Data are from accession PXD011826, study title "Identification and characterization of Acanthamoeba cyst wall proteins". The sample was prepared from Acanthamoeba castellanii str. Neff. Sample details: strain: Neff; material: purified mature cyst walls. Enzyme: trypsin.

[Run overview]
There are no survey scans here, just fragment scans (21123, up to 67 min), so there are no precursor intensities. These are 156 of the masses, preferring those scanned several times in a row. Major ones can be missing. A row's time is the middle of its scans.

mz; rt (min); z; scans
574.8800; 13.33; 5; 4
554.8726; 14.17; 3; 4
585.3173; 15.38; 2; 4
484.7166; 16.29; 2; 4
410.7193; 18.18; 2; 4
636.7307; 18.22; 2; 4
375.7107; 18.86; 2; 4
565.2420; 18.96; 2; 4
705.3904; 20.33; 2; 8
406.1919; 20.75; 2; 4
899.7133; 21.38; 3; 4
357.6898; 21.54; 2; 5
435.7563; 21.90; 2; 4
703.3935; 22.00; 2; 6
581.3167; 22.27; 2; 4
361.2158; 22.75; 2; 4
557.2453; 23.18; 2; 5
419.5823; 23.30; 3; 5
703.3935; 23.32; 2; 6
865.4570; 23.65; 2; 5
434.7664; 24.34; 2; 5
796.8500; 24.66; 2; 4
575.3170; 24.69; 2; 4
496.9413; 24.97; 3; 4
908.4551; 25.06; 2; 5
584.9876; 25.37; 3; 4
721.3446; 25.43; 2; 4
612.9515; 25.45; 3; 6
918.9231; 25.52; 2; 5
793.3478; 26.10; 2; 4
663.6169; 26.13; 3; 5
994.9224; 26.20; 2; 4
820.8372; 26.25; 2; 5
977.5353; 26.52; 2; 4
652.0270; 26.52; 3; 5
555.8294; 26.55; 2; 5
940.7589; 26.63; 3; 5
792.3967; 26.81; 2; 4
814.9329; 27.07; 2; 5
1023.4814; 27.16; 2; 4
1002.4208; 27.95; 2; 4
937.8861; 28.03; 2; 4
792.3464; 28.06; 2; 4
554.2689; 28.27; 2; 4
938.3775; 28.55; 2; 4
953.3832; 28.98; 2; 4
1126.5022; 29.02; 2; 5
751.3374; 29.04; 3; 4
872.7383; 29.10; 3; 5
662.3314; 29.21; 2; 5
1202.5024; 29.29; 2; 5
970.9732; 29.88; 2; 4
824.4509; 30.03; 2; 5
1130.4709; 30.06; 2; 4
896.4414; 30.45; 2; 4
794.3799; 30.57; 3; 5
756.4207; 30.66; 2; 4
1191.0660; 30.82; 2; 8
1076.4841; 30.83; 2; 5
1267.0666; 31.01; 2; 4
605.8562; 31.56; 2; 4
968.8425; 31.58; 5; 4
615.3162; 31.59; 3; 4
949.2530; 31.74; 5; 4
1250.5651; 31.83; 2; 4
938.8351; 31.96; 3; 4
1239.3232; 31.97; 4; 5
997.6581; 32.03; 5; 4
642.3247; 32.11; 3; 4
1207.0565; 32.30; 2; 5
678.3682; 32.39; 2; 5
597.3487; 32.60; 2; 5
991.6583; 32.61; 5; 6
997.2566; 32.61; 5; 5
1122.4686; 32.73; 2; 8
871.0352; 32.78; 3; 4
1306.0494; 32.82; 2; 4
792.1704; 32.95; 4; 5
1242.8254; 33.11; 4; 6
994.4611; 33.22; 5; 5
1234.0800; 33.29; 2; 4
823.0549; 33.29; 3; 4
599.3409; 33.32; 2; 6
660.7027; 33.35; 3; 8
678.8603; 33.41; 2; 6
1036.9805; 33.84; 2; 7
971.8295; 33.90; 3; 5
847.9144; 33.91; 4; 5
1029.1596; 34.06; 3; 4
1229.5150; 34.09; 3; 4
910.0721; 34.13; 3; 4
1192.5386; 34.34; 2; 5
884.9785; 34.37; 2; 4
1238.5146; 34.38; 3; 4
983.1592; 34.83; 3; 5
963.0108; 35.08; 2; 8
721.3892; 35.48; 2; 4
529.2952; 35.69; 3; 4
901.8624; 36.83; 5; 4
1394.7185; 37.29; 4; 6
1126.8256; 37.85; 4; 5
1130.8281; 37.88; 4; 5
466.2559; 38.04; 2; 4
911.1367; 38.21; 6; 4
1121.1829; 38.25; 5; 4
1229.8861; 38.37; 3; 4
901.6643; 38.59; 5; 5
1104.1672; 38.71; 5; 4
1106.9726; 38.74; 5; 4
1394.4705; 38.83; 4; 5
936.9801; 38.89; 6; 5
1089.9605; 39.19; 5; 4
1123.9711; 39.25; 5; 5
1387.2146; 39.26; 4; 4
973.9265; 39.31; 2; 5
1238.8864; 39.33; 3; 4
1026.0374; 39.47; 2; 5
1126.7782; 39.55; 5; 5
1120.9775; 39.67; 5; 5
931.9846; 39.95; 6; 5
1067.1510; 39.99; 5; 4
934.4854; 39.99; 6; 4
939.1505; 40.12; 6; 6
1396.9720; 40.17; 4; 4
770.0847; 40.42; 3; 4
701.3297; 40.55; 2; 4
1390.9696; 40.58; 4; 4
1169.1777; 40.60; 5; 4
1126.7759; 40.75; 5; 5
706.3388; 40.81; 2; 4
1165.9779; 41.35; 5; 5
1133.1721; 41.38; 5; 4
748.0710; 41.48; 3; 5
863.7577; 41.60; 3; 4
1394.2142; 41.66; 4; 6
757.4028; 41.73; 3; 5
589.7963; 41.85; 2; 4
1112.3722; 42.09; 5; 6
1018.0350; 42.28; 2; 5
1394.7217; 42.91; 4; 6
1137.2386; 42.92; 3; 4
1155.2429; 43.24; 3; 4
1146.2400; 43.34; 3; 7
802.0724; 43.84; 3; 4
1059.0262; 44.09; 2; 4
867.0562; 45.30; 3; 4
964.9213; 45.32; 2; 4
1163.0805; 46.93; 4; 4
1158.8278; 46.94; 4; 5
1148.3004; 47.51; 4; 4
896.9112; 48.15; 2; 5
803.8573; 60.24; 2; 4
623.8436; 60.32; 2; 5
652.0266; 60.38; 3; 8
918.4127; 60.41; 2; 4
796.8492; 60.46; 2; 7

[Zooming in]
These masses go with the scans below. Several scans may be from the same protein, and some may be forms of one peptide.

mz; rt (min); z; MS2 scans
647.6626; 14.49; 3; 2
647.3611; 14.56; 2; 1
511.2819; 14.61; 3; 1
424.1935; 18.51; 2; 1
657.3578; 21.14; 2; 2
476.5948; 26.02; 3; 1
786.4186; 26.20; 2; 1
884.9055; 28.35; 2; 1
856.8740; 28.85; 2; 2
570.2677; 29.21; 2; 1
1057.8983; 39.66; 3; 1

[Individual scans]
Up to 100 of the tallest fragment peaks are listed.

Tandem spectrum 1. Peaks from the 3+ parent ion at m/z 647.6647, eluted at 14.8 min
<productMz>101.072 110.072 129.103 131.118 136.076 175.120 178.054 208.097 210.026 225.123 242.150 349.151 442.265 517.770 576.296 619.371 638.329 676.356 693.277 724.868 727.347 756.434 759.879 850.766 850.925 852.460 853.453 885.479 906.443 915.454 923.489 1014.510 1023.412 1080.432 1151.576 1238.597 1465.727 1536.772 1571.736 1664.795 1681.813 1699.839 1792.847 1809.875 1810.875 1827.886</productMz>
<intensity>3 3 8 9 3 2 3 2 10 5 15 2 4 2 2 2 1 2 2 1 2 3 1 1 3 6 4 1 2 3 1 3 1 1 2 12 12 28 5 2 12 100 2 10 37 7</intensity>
Fragment ions:
y_5 619.37
y_6 +H 756.43
y_7 +E 885.48
y_8 +E 1014.51
y_9 +H 1151.58
y_9²⁺ 576.30
y_10 +S 1238.60
y_11²⁺ +L 676.36
y_12 +N 1465.73
y_13 +A 1536.77
y_14 +Y 1699.84
y_15 +Q 1827.89
b_2 +IQ 242.15
y_1-H2O 129.10
y_12-NH3²⁺ 724.87
y_13-H2O²⁺ 759.88
y_14-H2O 1681.81
y_15-H2O 1809.88
y_15-NH3 1810.88
b_2-NH3 225.12
internal YAN 349.15
immonium Q 101.07
immonium H 110.07
immonium Y 136.08
Peptide: IQYANLSHEEHTK[Methyl]QTK
P(correct): 85%
Protein: COP9, putative (ACA1_119410, L8HLX4)

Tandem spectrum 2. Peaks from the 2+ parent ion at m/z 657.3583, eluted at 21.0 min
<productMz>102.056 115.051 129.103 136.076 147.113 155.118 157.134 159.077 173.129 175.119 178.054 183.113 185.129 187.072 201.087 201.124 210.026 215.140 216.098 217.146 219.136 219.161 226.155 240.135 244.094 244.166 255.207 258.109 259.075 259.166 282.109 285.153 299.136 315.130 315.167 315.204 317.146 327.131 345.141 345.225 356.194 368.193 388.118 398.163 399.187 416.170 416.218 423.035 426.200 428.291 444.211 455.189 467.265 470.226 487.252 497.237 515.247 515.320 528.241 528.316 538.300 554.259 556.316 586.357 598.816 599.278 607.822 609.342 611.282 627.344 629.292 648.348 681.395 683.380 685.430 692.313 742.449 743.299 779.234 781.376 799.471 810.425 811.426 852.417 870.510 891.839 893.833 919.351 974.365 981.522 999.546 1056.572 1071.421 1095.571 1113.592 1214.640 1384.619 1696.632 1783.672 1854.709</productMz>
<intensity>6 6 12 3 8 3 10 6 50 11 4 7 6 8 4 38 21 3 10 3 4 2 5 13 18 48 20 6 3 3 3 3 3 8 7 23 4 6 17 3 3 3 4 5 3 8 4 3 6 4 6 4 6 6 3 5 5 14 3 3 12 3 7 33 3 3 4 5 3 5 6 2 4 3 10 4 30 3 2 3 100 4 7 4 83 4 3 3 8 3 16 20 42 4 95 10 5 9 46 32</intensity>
Fragment ions:
y_1 +K 147.11
y_2 +P 244.17
y_3 +A 315.20
y_4 +L 428.29
y_5 +S 515.32
y_6 +A 586.36
y_7 +V 685.43
y_8 +G 742.45
y_9 +G 799.47
y_10 +A 870.51
y_11 +E 999.55
y_12 +G 1056.57
y_13 +G 1113.59
y_14 +T 1214.64
y_14²⁺ 607.82
b_2 +VT 201.12
b_4 +GG 315.17
b_5 +E 444.21
b_6 +A 515.25
b_8 +GG 629.29
y_1-H2O 129.10
y_2-H2O 226.16
y_14-H2O²⁺ 598.82
b_2-H2O 183.11
b_3-H2O 240.14
b_5-H2O 426.20
b_6-H2O 497.24
b_7-H2O 554.26
b_8-H2O 611.28
a_2 173.13
a_5 416.22
a_6 487.25
prec-H2O²⁺ 648.35
internal GG 115.05
internal LA-CO 157.13
internal TG 159.08
internal LA 185.13
internal GE 187.07
internal EA 201.09
internal TGG 216.10
internal GGE 244.09
internal GEA 258.11
internal GGEA 315.13
internal TGGE 345.14
immonium E 102.06
Peptide: VTGGEAGGVASLAPK
P(correct): 99%
Protein: Ribosomal protein L11, domain containing protein (ACA1_094680, L8GJF0)

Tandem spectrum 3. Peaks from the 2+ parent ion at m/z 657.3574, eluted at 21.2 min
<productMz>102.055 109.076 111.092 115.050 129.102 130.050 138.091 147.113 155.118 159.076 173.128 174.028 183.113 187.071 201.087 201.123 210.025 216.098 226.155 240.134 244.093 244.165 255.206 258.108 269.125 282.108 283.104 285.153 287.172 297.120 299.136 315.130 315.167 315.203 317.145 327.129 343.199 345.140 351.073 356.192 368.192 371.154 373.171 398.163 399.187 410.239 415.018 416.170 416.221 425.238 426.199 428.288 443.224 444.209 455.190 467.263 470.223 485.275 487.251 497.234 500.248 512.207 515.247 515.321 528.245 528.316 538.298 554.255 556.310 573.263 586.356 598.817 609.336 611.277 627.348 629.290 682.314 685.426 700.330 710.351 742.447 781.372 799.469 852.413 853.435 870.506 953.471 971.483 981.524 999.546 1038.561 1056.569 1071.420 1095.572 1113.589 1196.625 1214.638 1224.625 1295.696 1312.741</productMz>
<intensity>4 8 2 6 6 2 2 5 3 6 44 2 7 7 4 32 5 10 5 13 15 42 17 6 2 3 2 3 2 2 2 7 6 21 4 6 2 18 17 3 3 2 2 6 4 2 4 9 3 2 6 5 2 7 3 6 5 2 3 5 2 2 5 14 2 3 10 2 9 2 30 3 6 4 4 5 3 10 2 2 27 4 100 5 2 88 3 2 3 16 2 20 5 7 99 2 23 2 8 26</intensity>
The same precursor as scan 2 and at about the same time. The peaks in common include that scan's y_7, y_8, y_9, y_10, y_11, y_12, y_13 and y_14.
Fragment ions:
y_1 +K 147.11
y_2 +P 244.17
y_3 +A 315.20
y_4 +L 428.29
y_5 +S 515.32
y_6 +A 586.36
y_7 +V 685.43
y_8 +G 742.45
y_9 +G 799.47
y_10 +A 870.51
y_11 +E 999.55
y_12 +G 1056.57
y_13 +G 1113.59
y_14 +T 1214.64
b_2 +VT 201.12
b_4 +GG 315.17
b_5 +E 444.21
b_6 +A 515.25
b_8 +GG 629.29
y_1-H2O 129.10
y_2-H2O 226.16
y_12-H2O 1038.56
y_13-H2O 1095.57
y_14-H2O 1196.63
y_14-H2O²⁺ 598.82
b_2-H2O 183.11
b_3-H2O 240.13
b_5-H2O 426.20
b_6-H2O 497.23
b_7-H2O 554.26
b_8-H2O 611.28
b_9-H2O 710.35
a_2 173.13
a_4 287.17
a_6 487.25
internal GG 115.05
internal TG 159.08
internal GE 187.07
internal EA 201.09
internal TGG 216.10
internal GGE 244.09
internal GEA 258.11
internal AGGV 285.15
internal GGEA 315.13
internal ASLA 343.20
internal TGGE 345.14
immonium E 102.06
Peptide: VTGGEAGGVASLAPK
P(correct): 99%
Protein: Ribosomal protein L11, domain containing protein (ACA1_094680, L8GJF0)

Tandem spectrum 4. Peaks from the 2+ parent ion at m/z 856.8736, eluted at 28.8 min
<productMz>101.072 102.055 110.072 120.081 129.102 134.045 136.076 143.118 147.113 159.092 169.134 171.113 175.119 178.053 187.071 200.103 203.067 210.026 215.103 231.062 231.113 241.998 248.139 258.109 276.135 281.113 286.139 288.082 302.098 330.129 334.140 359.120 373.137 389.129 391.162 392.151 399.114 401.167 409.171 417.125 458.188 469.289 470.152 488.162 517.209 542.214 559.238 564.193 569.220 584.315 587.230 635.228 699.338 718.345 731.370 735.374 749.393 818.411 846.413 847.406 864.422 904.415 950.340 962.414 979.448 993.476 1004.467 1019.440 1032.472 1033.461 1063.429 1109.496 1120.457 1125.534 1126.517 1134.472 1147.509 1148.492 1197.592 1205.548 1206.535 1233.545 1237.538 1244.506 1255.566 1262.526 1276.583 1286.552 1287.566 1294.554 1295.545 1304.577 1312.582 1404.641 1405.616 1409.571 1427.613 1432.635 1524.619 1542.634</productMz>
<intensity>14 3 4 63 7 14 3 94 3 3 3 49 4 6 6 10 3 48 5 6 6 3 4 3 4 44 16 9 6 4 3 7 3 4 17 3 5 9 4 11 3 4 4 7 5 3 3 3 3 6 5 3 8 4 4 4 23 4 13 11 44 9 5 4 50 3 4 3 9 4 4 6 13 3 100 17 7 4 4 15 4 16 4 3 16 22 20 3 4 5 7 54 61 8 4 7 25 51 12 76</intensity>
Fragment ions:
y_1 +D 134.05
y_2 +F 281.11
y_3 +Q 409.17
y_6 +RLA 749.39
y_7 +D 864.42
y_8 +D 979.45
y_9 +F 1126.52
y_10 +E 1255.57
y_11 +G 1312.58
y_12 +D 1427.61
y_13 +D 1542.63
b_2 +AV 171.11
b_3 +D 286.14
b_4 +D 401.17
b_5 +G 458.19
b_6 +E 587.23
b_10 1120.46
b_11 +L 1233.55
b_12 +A 1304.58
b_13 +Q 1432.64
y_3-H2O 391.16
y_7-H2O 846.41
y_8-NH3 962.41
y_9-NH3 1109.50
y_11-NH3 1295.55
y_13-H2O 1524.62
b_6-H2O 569.22
a_2 143.12
a_6 559.24
a_11 1205.55
a_12 1276.58
a_13 1404.64
internal GE 187.07
internal AQ 200.10
internal DD-CO 203.07
internal VD 215.10
internal DD 231.06
internal QF-CO 248.14
internal QF 276.14
internal DDG 288.08
internal DGE 302.10
internal VDD 330.13
internal GEF 334.14
internal DDGE 417.13
internal RLAQ 469.29
immonium Q 101.07
immonium E 102.06
immonium F 120.08
Peptide: AVDDGEFDDRLAQFD
P(correct): 99%
Protein: Ribosomal protein L11, domain containing protein (ACA1_094680, L8GJF0)

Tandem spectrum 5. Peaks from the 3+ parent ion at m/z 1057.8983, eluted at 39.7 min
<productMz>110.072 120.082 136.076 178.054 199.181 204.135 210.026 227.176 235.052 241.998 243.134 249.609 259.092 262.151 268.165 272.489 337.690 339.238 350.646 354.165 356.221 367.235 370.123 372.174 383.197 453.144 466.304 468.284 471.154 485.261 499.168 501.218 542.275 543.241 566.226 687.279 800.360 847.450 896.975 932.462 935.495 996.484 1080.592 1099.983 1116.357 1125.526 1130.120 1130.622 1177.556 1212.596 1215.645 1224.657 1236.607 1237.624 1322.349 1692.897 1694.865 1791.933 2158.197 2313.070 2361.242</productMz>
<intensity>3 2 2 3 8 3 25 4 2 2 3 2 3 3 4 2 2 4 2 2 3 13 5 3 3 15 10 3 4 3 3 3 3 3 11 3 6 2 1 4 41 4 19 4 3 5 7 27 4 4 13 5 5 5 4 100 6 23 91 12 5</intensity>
Fragment ions:
y_2 +GK 204.14
y_8 935.50
y_11 +SVD 1236.61
y_15 1692.90
y_20 2158.20
y_21²⁺ +T 1130.12
b_2 +IL 227.18
b_3 +E 356.22
b_4 +E 485.26
b_7 +EEG 800.36
b_9-H2O 996.48
a_2 199.18
internal LE 243.13
internal EE 259.09
internal PGL 268.17
internal LEE-H2O 354.17
internal PGLV 367.24
internal LEE 372.17
internal PGLVV 466.30
internal LEEE 501.22
immonium F 120.08
immonium Y 136.08
Peptide: ILEEEEGITPGLVVPVFISVDPYRDTVGK
P(correct): 90%
Protein: Electron transport SCO1/SenC family protein (ACA1_181610, L8H7Q3)

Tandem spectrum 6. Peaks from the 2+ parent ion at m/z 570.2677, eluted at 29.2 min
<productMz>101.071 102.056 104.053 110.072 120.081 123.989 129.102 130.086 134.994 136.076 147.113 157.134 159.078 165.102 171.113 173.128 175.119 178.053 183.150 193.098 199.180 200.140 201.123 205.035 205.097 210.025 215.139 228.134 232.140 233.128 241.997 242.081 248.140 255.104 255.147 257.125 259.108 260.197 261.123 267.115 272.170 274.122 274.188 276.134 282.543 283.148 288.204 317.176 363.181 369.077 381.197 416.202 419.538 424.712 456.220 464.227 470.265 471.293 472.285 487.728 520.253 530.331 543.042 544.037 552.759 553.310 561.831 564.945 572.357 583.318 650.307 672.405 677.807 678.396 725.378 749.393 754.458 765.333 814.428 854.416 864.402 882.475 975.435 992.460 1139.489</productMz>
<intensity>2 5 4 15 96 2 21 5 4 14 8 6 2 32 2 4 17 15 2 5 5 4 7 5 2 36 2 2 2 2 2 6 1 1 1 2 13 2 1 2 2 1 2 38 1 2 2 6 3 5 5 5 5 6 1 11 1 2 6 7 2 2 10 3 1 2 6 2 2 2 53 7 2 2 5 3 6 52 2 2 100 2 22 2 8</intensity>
Fragment ions:
y_1 +R 175.12
y_2 +G 232.14
y_3 +M 363.18
y_4 +T 464.23
y_5 +W 650.31
y_6 +D 765.33
y_7 +V 864.40
y_8 +Q 992.46
b_2 +FQ 276.13
y_8-NH3 975.44
y_8-H2O²⁺ 487.73
b_2-NH3 259.11
a_2 248.14
internal QV-CO 200.14
internal QV 228.13
immonium Q 101.07
immonium M 104.05
immonium F 120.08
Peptide: FQVDWTMGR
P(correct): 99%
Protein: COP9, putative (ACA1_119410, L8HLX4)

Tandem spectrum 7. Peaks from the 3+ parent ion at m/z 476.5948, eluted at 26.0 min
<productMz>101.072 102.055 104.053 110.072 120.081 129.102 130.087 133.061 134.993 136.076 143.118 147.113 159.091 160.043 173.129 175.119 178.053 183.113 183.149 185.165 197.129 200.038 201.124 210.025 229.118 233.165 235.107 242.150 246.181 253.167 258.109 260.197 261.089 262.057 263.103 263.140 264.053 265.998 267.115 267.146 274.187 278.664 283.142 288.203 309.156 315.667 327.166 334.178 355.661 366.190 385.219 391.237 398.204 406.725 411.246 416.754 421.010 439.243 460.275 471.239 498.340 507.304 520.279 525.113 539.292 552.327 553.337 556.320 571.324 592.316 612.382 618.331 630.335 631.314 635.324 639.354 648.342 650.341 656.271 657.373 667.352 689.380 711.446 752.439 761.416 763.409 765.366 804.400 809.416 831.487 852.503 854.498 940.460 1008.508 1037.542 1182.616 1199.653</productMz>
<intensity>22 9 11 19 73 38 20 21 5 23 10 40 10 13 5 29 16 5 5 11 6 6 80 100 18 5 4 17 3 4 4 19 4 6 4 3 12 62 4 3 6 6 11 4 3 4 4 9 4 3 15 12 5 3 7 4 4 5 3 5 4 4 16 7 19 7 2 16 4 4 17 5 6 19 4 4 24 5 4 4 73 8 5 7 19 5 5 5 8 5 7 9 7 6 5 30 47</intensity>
Fragment ions:
y_1 +K 147.11
y_2 +I 260.20
y_3 +M 391.24
y_4 +E 520.28
y_5 +Q 648.34
y_6 +L 761.42
y_10 1199.65
b_2 +DI 229.12
b_3 +R 385.22
b_5 +PG 539.29
b_6 +Q 667.35
b_6²⁺ 334.18
b_9 +LQE 1037.54
y_1-H2O 129.10
y_1-NH3 130.09
y_5-NH3 631.31
y_5-H2O²⁺ 315.67
y_10-NH3 1182.62
b_7-NH3 763.41
a_2 201.12
a_6 639.35
internal PGQ 283.14
internal RPGQ 439.24
immonium Q 101.07
immonium E 102.06
immonium M 104.05
Peptide: DIRPGQLQEMIK
P(correct): 99%
Protein: COP9, putative (ACA1_119410, L8HLX4)

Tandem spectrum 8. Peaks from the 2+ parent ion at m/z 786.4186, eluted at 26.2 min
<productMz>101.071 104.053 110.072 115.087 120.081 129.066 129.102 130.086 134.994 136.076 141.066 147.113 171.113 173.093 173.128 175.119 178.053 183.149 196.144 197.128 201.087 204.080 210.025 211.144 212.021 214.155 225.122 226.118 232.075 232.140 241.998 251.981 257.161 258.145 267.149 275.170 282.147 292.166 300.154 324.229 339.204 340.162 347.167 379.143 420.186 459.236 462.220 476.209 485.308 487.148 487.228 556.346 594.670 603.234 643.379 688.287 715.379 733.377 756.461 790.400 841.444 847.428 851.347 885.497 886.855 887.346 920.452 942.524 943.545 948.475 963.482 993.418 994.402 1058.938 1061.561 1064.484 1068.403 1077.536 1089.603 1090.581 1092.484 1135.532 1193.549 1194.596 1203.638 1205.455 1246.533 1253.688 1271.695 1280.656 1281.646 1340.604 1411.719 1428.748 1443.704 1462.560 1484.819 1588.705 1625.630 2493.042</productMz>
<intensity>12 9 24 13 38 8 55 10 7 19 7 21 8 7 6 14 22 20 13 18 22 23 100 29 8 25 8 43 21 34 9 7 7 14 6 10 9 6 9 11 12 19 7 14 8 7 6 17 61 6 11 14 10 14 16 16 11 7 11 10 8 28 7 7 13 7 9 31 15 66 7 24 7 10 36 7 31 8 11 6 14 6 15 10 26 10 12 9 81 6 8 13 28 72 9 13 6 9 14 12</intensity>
Fragment ions:
y_1 +K 147.11
y_2 +Q 275.17
y_4 +PL 485.31
y_5 +A 556.35
y_6 +S 643.38
y_7 +L 756.46
y_8 +E 885.50
y_9 +G 942.52
y_10 +F 1089.60
y_11 +N 1203.64
y_13 +PQ 1428.75
y_1-H2O 129.10
y_1-NH3 130.09
y_2-H2O 257.16
y_2-NH3 258.15
y_13-NH3 1411.72
a_2 115.09
internal GEL-H2O 282.15
internal GEL 300.15
internal PLQ 339.20
internal PQN 340.16
internal PQNF 487.23
immonium Q 101.07
immonium F 120.08
Peptide: AAPQNFGELSAPLQK as its M+1 isotope
P(correct): 99%
Protein: COP9, putative (ACA1_119410, L8HLX4)

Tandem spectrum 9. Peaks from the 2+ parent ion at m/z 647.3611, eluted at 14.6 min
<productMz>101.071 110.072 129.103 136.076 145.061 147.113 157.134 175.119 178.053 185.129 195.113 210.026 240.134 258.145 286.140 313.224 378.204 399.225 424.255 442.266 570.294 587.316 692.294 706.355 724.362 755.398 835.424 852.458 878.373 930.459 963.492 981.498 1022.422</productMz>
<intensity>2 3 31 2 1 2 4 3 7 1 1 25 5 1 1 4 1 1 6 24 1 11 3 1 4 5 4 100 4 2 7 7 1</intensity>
Fragment ions:
y_1 +K 147.11
y_5 587.32
y_7 +PA 755.40
y_7²⁺ 378.20
y_8 +P 852.46
y_9 +E 981.50
b_2 +AL 185.13
b_3 +K 313.22
b_4 +E 442.27
y_1-H2O 129.10
y_2-NH3 258.15
y_5-NH3 570.29
y_8-NH3 835.42
y_9-H2O 963.49
b_4-H2O 424.26
a_2 157.13
internal PP 195.11
immonium Q 101.07
Peptide: ALKEPPAPTNQK
P(correct): 99%
Protein: Ribosomal protein L11, domain containing protein (ACA1_094680, L8GJF0)

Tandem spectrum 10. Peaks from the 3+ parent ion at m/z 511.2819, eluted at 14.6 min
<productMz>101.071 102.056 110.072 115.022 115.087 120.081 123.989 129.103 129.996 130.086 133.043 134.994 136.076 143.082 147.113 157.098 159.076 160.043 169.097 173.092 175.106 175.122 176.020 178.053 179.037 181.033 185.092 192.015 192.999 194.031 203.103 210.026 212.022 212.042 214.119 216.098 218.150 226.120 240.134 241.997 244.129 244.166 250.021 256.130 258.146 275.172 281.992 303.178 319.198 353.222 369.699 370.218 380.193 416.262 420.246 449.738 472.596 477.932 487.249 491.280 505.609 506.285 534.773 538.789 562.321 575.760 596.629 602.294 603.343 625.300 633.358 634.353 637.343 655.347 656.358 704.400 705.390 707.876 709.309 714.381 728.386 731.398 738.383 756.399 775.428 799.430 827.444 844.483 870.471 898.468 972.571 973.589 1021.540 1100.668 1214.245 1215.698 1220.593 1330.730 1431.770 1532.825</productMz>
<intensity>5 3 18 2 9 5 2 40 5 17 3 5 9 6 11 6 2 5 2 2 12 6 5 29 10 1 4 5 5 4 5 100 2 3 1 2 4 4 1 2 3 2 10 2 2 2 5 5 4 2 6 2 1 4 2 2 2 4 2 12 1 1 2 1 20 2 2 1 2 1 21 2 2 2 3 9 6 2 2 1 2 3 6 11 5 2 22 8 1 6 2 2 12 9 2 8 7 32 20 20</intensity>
Fragment ions:
y_1 +K 147.11
y_5 634.35
y_6 +A 705.39
b_2 +VG 157.10
b_8 827.44
b_9 +A 898.47
b_9²⁺ 449.74
b_10²⁺ +I 506.29
y_1-NH3 130.09
y_13-H2O²⁺ 707.88
a_2 129.10
prec-NH3³⁺ 505.61
immonium C(cam) 133.04
Peptide: VGWPGTTKAILTC[Carbamidomethyl]K
P(correct): 35%
Protein: Uncharacterized protein (ACA1_363330, L8GGF8), if the peptide is right

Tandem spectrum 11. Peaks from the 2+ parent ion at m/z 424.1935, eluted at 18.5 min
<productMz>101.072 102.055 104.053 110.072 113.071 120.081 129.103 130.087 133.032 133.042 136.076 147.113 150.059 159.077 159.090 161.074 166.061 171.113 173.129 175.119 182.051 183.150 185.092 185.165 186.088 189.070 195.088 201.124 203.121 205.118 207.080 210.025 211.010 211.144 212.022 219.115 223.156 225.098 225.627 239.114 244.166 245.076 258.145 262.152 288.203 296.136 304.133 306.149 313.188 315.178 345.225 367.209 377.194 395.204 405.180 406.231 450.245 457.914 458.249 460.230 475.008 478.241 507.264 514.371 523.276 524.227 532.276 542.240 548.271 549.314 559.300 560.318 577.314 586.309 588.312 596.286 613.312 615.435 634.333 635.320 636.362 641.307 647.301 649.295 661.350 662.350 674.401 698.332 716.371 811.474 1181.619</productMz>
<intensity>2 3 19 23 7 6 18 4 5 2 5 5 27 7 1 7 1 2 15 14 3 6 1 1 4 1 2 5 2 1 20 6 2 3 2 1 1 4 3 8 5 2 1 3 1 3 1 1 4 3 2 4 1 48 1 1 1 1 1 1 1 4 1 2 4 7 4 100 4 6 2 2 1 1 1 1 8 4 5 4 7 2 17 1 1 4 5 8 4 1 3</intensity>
Fragment ions: nothing assigned
Peptide: unknown

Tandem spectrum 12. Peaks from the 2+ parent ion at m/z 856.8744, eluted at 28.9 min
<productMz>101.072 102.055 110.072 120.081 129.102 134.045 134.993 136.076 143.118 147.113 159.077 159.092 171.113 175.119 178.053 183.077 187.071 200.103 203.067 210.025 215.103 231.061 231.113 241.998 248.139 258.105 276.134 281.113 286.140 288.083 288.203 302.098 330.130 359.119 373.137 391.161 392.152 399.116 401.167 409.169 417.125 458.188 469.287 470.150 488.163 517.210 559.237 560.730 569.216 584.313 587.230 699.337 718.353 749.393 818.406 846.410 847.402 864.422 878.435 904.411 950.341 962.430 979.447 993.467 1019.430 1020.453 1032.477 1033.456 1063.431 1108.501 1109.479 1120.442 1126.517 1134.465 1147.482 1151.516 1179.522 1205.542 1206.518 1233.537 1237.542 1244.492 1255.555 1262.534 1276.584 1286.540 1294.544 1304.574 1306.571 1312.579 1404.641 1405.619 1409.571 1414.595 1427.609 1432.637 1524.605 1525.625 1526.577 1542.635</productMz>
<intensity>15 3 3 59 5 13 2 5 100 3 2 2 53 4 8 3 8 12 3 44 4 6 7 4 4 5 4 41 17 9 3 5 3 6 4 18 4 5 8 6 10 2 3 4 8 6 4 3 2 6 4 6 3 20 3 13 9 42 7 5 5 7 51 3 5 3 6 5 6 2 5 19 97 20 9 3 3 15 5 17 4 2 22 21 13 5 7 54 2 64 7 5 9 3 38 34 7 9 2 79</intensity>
Same precursor as scan 4 and at about the same time. The peaks in common include that scan's y_6, y_7, y_8, y_9, y_10, y_11, y_12 and y_13.
Fragment ions:
y_1 +D 134.05
y_2 +F 281.11
y_3 +Q 409.17
y_6 +RLA 749.39
y_7 +D 864.42
y_8 +D 979.45
y_9 +F 1126.52
y_10 +E 1255.56
y_11 +G 1312.58
y_12 +D 1427.61
y_13 +D 1542.64
b_2 +AV 171.11
b_3 +D 286.14
b_4 +D 401.17
b_5 +G 458.19
b_6 +E 587.23
b_10²⁺ 560.73
b_11 +L 1233.54
b_12 +A 1304.57
b_13 +Q 1432.64
y_3-H2O 391.16
y_7-H2O 846.41
y_7-NH3 847.40
y_8-NH3 962.43
y_9-H2O 1108.50
y_9-NH3 1109.48
y_10-H2O 1237.54
b_6-H2O 569.22
a_2 143.12
a_6 559.24
a_11 1205.54
a_12 1276.58
a_13 1404.64
internal GE-CO 159.08
internal GE 187.07
internal AQ 200.10
internal DD-CO 203.07
internal VD 215.10
internal DD 231.06
internal QF-CO 248.14
internal QF 276.13
internal DDG 288.08
internal DGE 302.10
internal VDD 330.13
internal DDGE 417.13
internal RLAQ 469.29
immonium Q 101.07
immonium E 102.06
immonium F 120.08
Peptide: AVDDGEFDDRLAQFD
P(correct): 99%
Protein: Ribosomal protein L11, domain containing protein (ACA1_094680, L8GJF0)

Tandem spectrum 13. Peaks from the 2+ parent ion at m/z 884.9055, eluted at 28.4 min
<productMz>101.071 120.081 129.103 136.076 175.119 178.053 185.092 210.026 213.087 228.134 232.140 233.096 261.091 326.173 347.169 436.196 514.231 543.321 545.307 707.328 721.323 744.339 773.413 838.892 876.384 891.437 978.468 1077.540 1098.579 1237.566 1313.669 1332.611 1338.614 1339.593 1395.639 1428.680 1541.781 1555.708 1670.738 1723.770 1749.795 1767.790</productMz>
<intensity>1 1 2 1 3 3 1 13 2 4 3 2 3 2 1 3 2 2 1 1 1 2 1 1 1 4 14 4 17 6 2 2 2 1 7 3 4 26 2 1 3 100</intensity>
Fragment ions:
y_1 +R 175.12
y_2 +G 232.14
y_3 +D 347.17
y_6 +C[Carbamidomethyl]TI 721.32
y_8 +LG 891.44
y_9 +S 978.47
y_10 +V 1077.54
y_11 +C[Carbamidomethyl] 1237.57
y_12 +T 1338.61
y_13 +G 1395.64
b_2 +EM 261.09
b_5-H2O 514.23
a_2 233.10
prec-NH3²⁺ 876.38
Peptide: EMLGTC[Carbamidomethyl]VSLGC[Carbamidomethyl]TIDGR
P(correct): 99%
Protein: Ribosomal protein L11, domain containing protein (ACA1_094680, L8GJF0)

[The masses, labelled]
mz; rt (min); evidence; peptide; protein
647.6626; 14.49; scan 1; IQYANLSHEEHTK[Methyl]QTK; COP9, putative (L8HLX4)
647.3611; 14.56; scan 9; ALKEPPAPTNQK; Ribosomal protein L11, domain containing protein (L8GJF0)
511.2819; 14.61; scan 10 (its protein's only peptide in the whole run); VGWPGTTKAILTC[Carbamidomethyl]K (only a guess); Uncharacterized protein (L8GGF8), if the peptide is right (rests on one peptide)
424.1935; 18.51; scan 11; no label; -
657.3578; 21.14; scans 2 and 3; VTGGEAGGVASLAPK; Ribosomal protein L11, domain containing protein (L8GJF0)
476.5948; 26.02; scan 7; DIRPGQLQEMIK; COP9, putative (L8HLX4)
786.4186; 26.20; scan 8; AAPQNFGELSAPLQK as its M+1 isotope; COP9, putative (L8HLX4)
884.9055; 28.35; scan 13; EMLGTC[Carbamidomethyl]VSLGC[Carbamidomethyl]TIDGR; Ribosomal protein L11, domain containing protein (L8GJF0)
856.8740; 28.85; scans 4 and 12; AVDDGEFDDRLAQFD; Ribosomal protein L11, domain containing protein (L8GJF0)
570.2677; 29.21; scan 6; FQVDWTMGR; COP9, putative (L8HLX4)
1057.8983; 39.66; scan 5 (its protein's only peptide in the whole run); ILEEEEGITPGLVVPVFISVDPYRDTVGK; Electron transport SCO1/SenC family protein (L8H7Q3) (rests on one peptide)

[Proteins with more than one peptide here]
- Scans 1, 6, 7 and 8: 4 peptides of COP9, putative (ACA1_119410, L8HLX4). These scans cover residues 80-94, 152-172 and 192-207 of its 264 residues.
- Scans 2, 3, 4, 9, 12 and 13: 4 peptides of Ribosomal protein L11, domain containing protein (ACA1_094680, L8GJF0). These scans cover residues 17-31, 84-95, 136-151 and 159-173 of its 173 residues.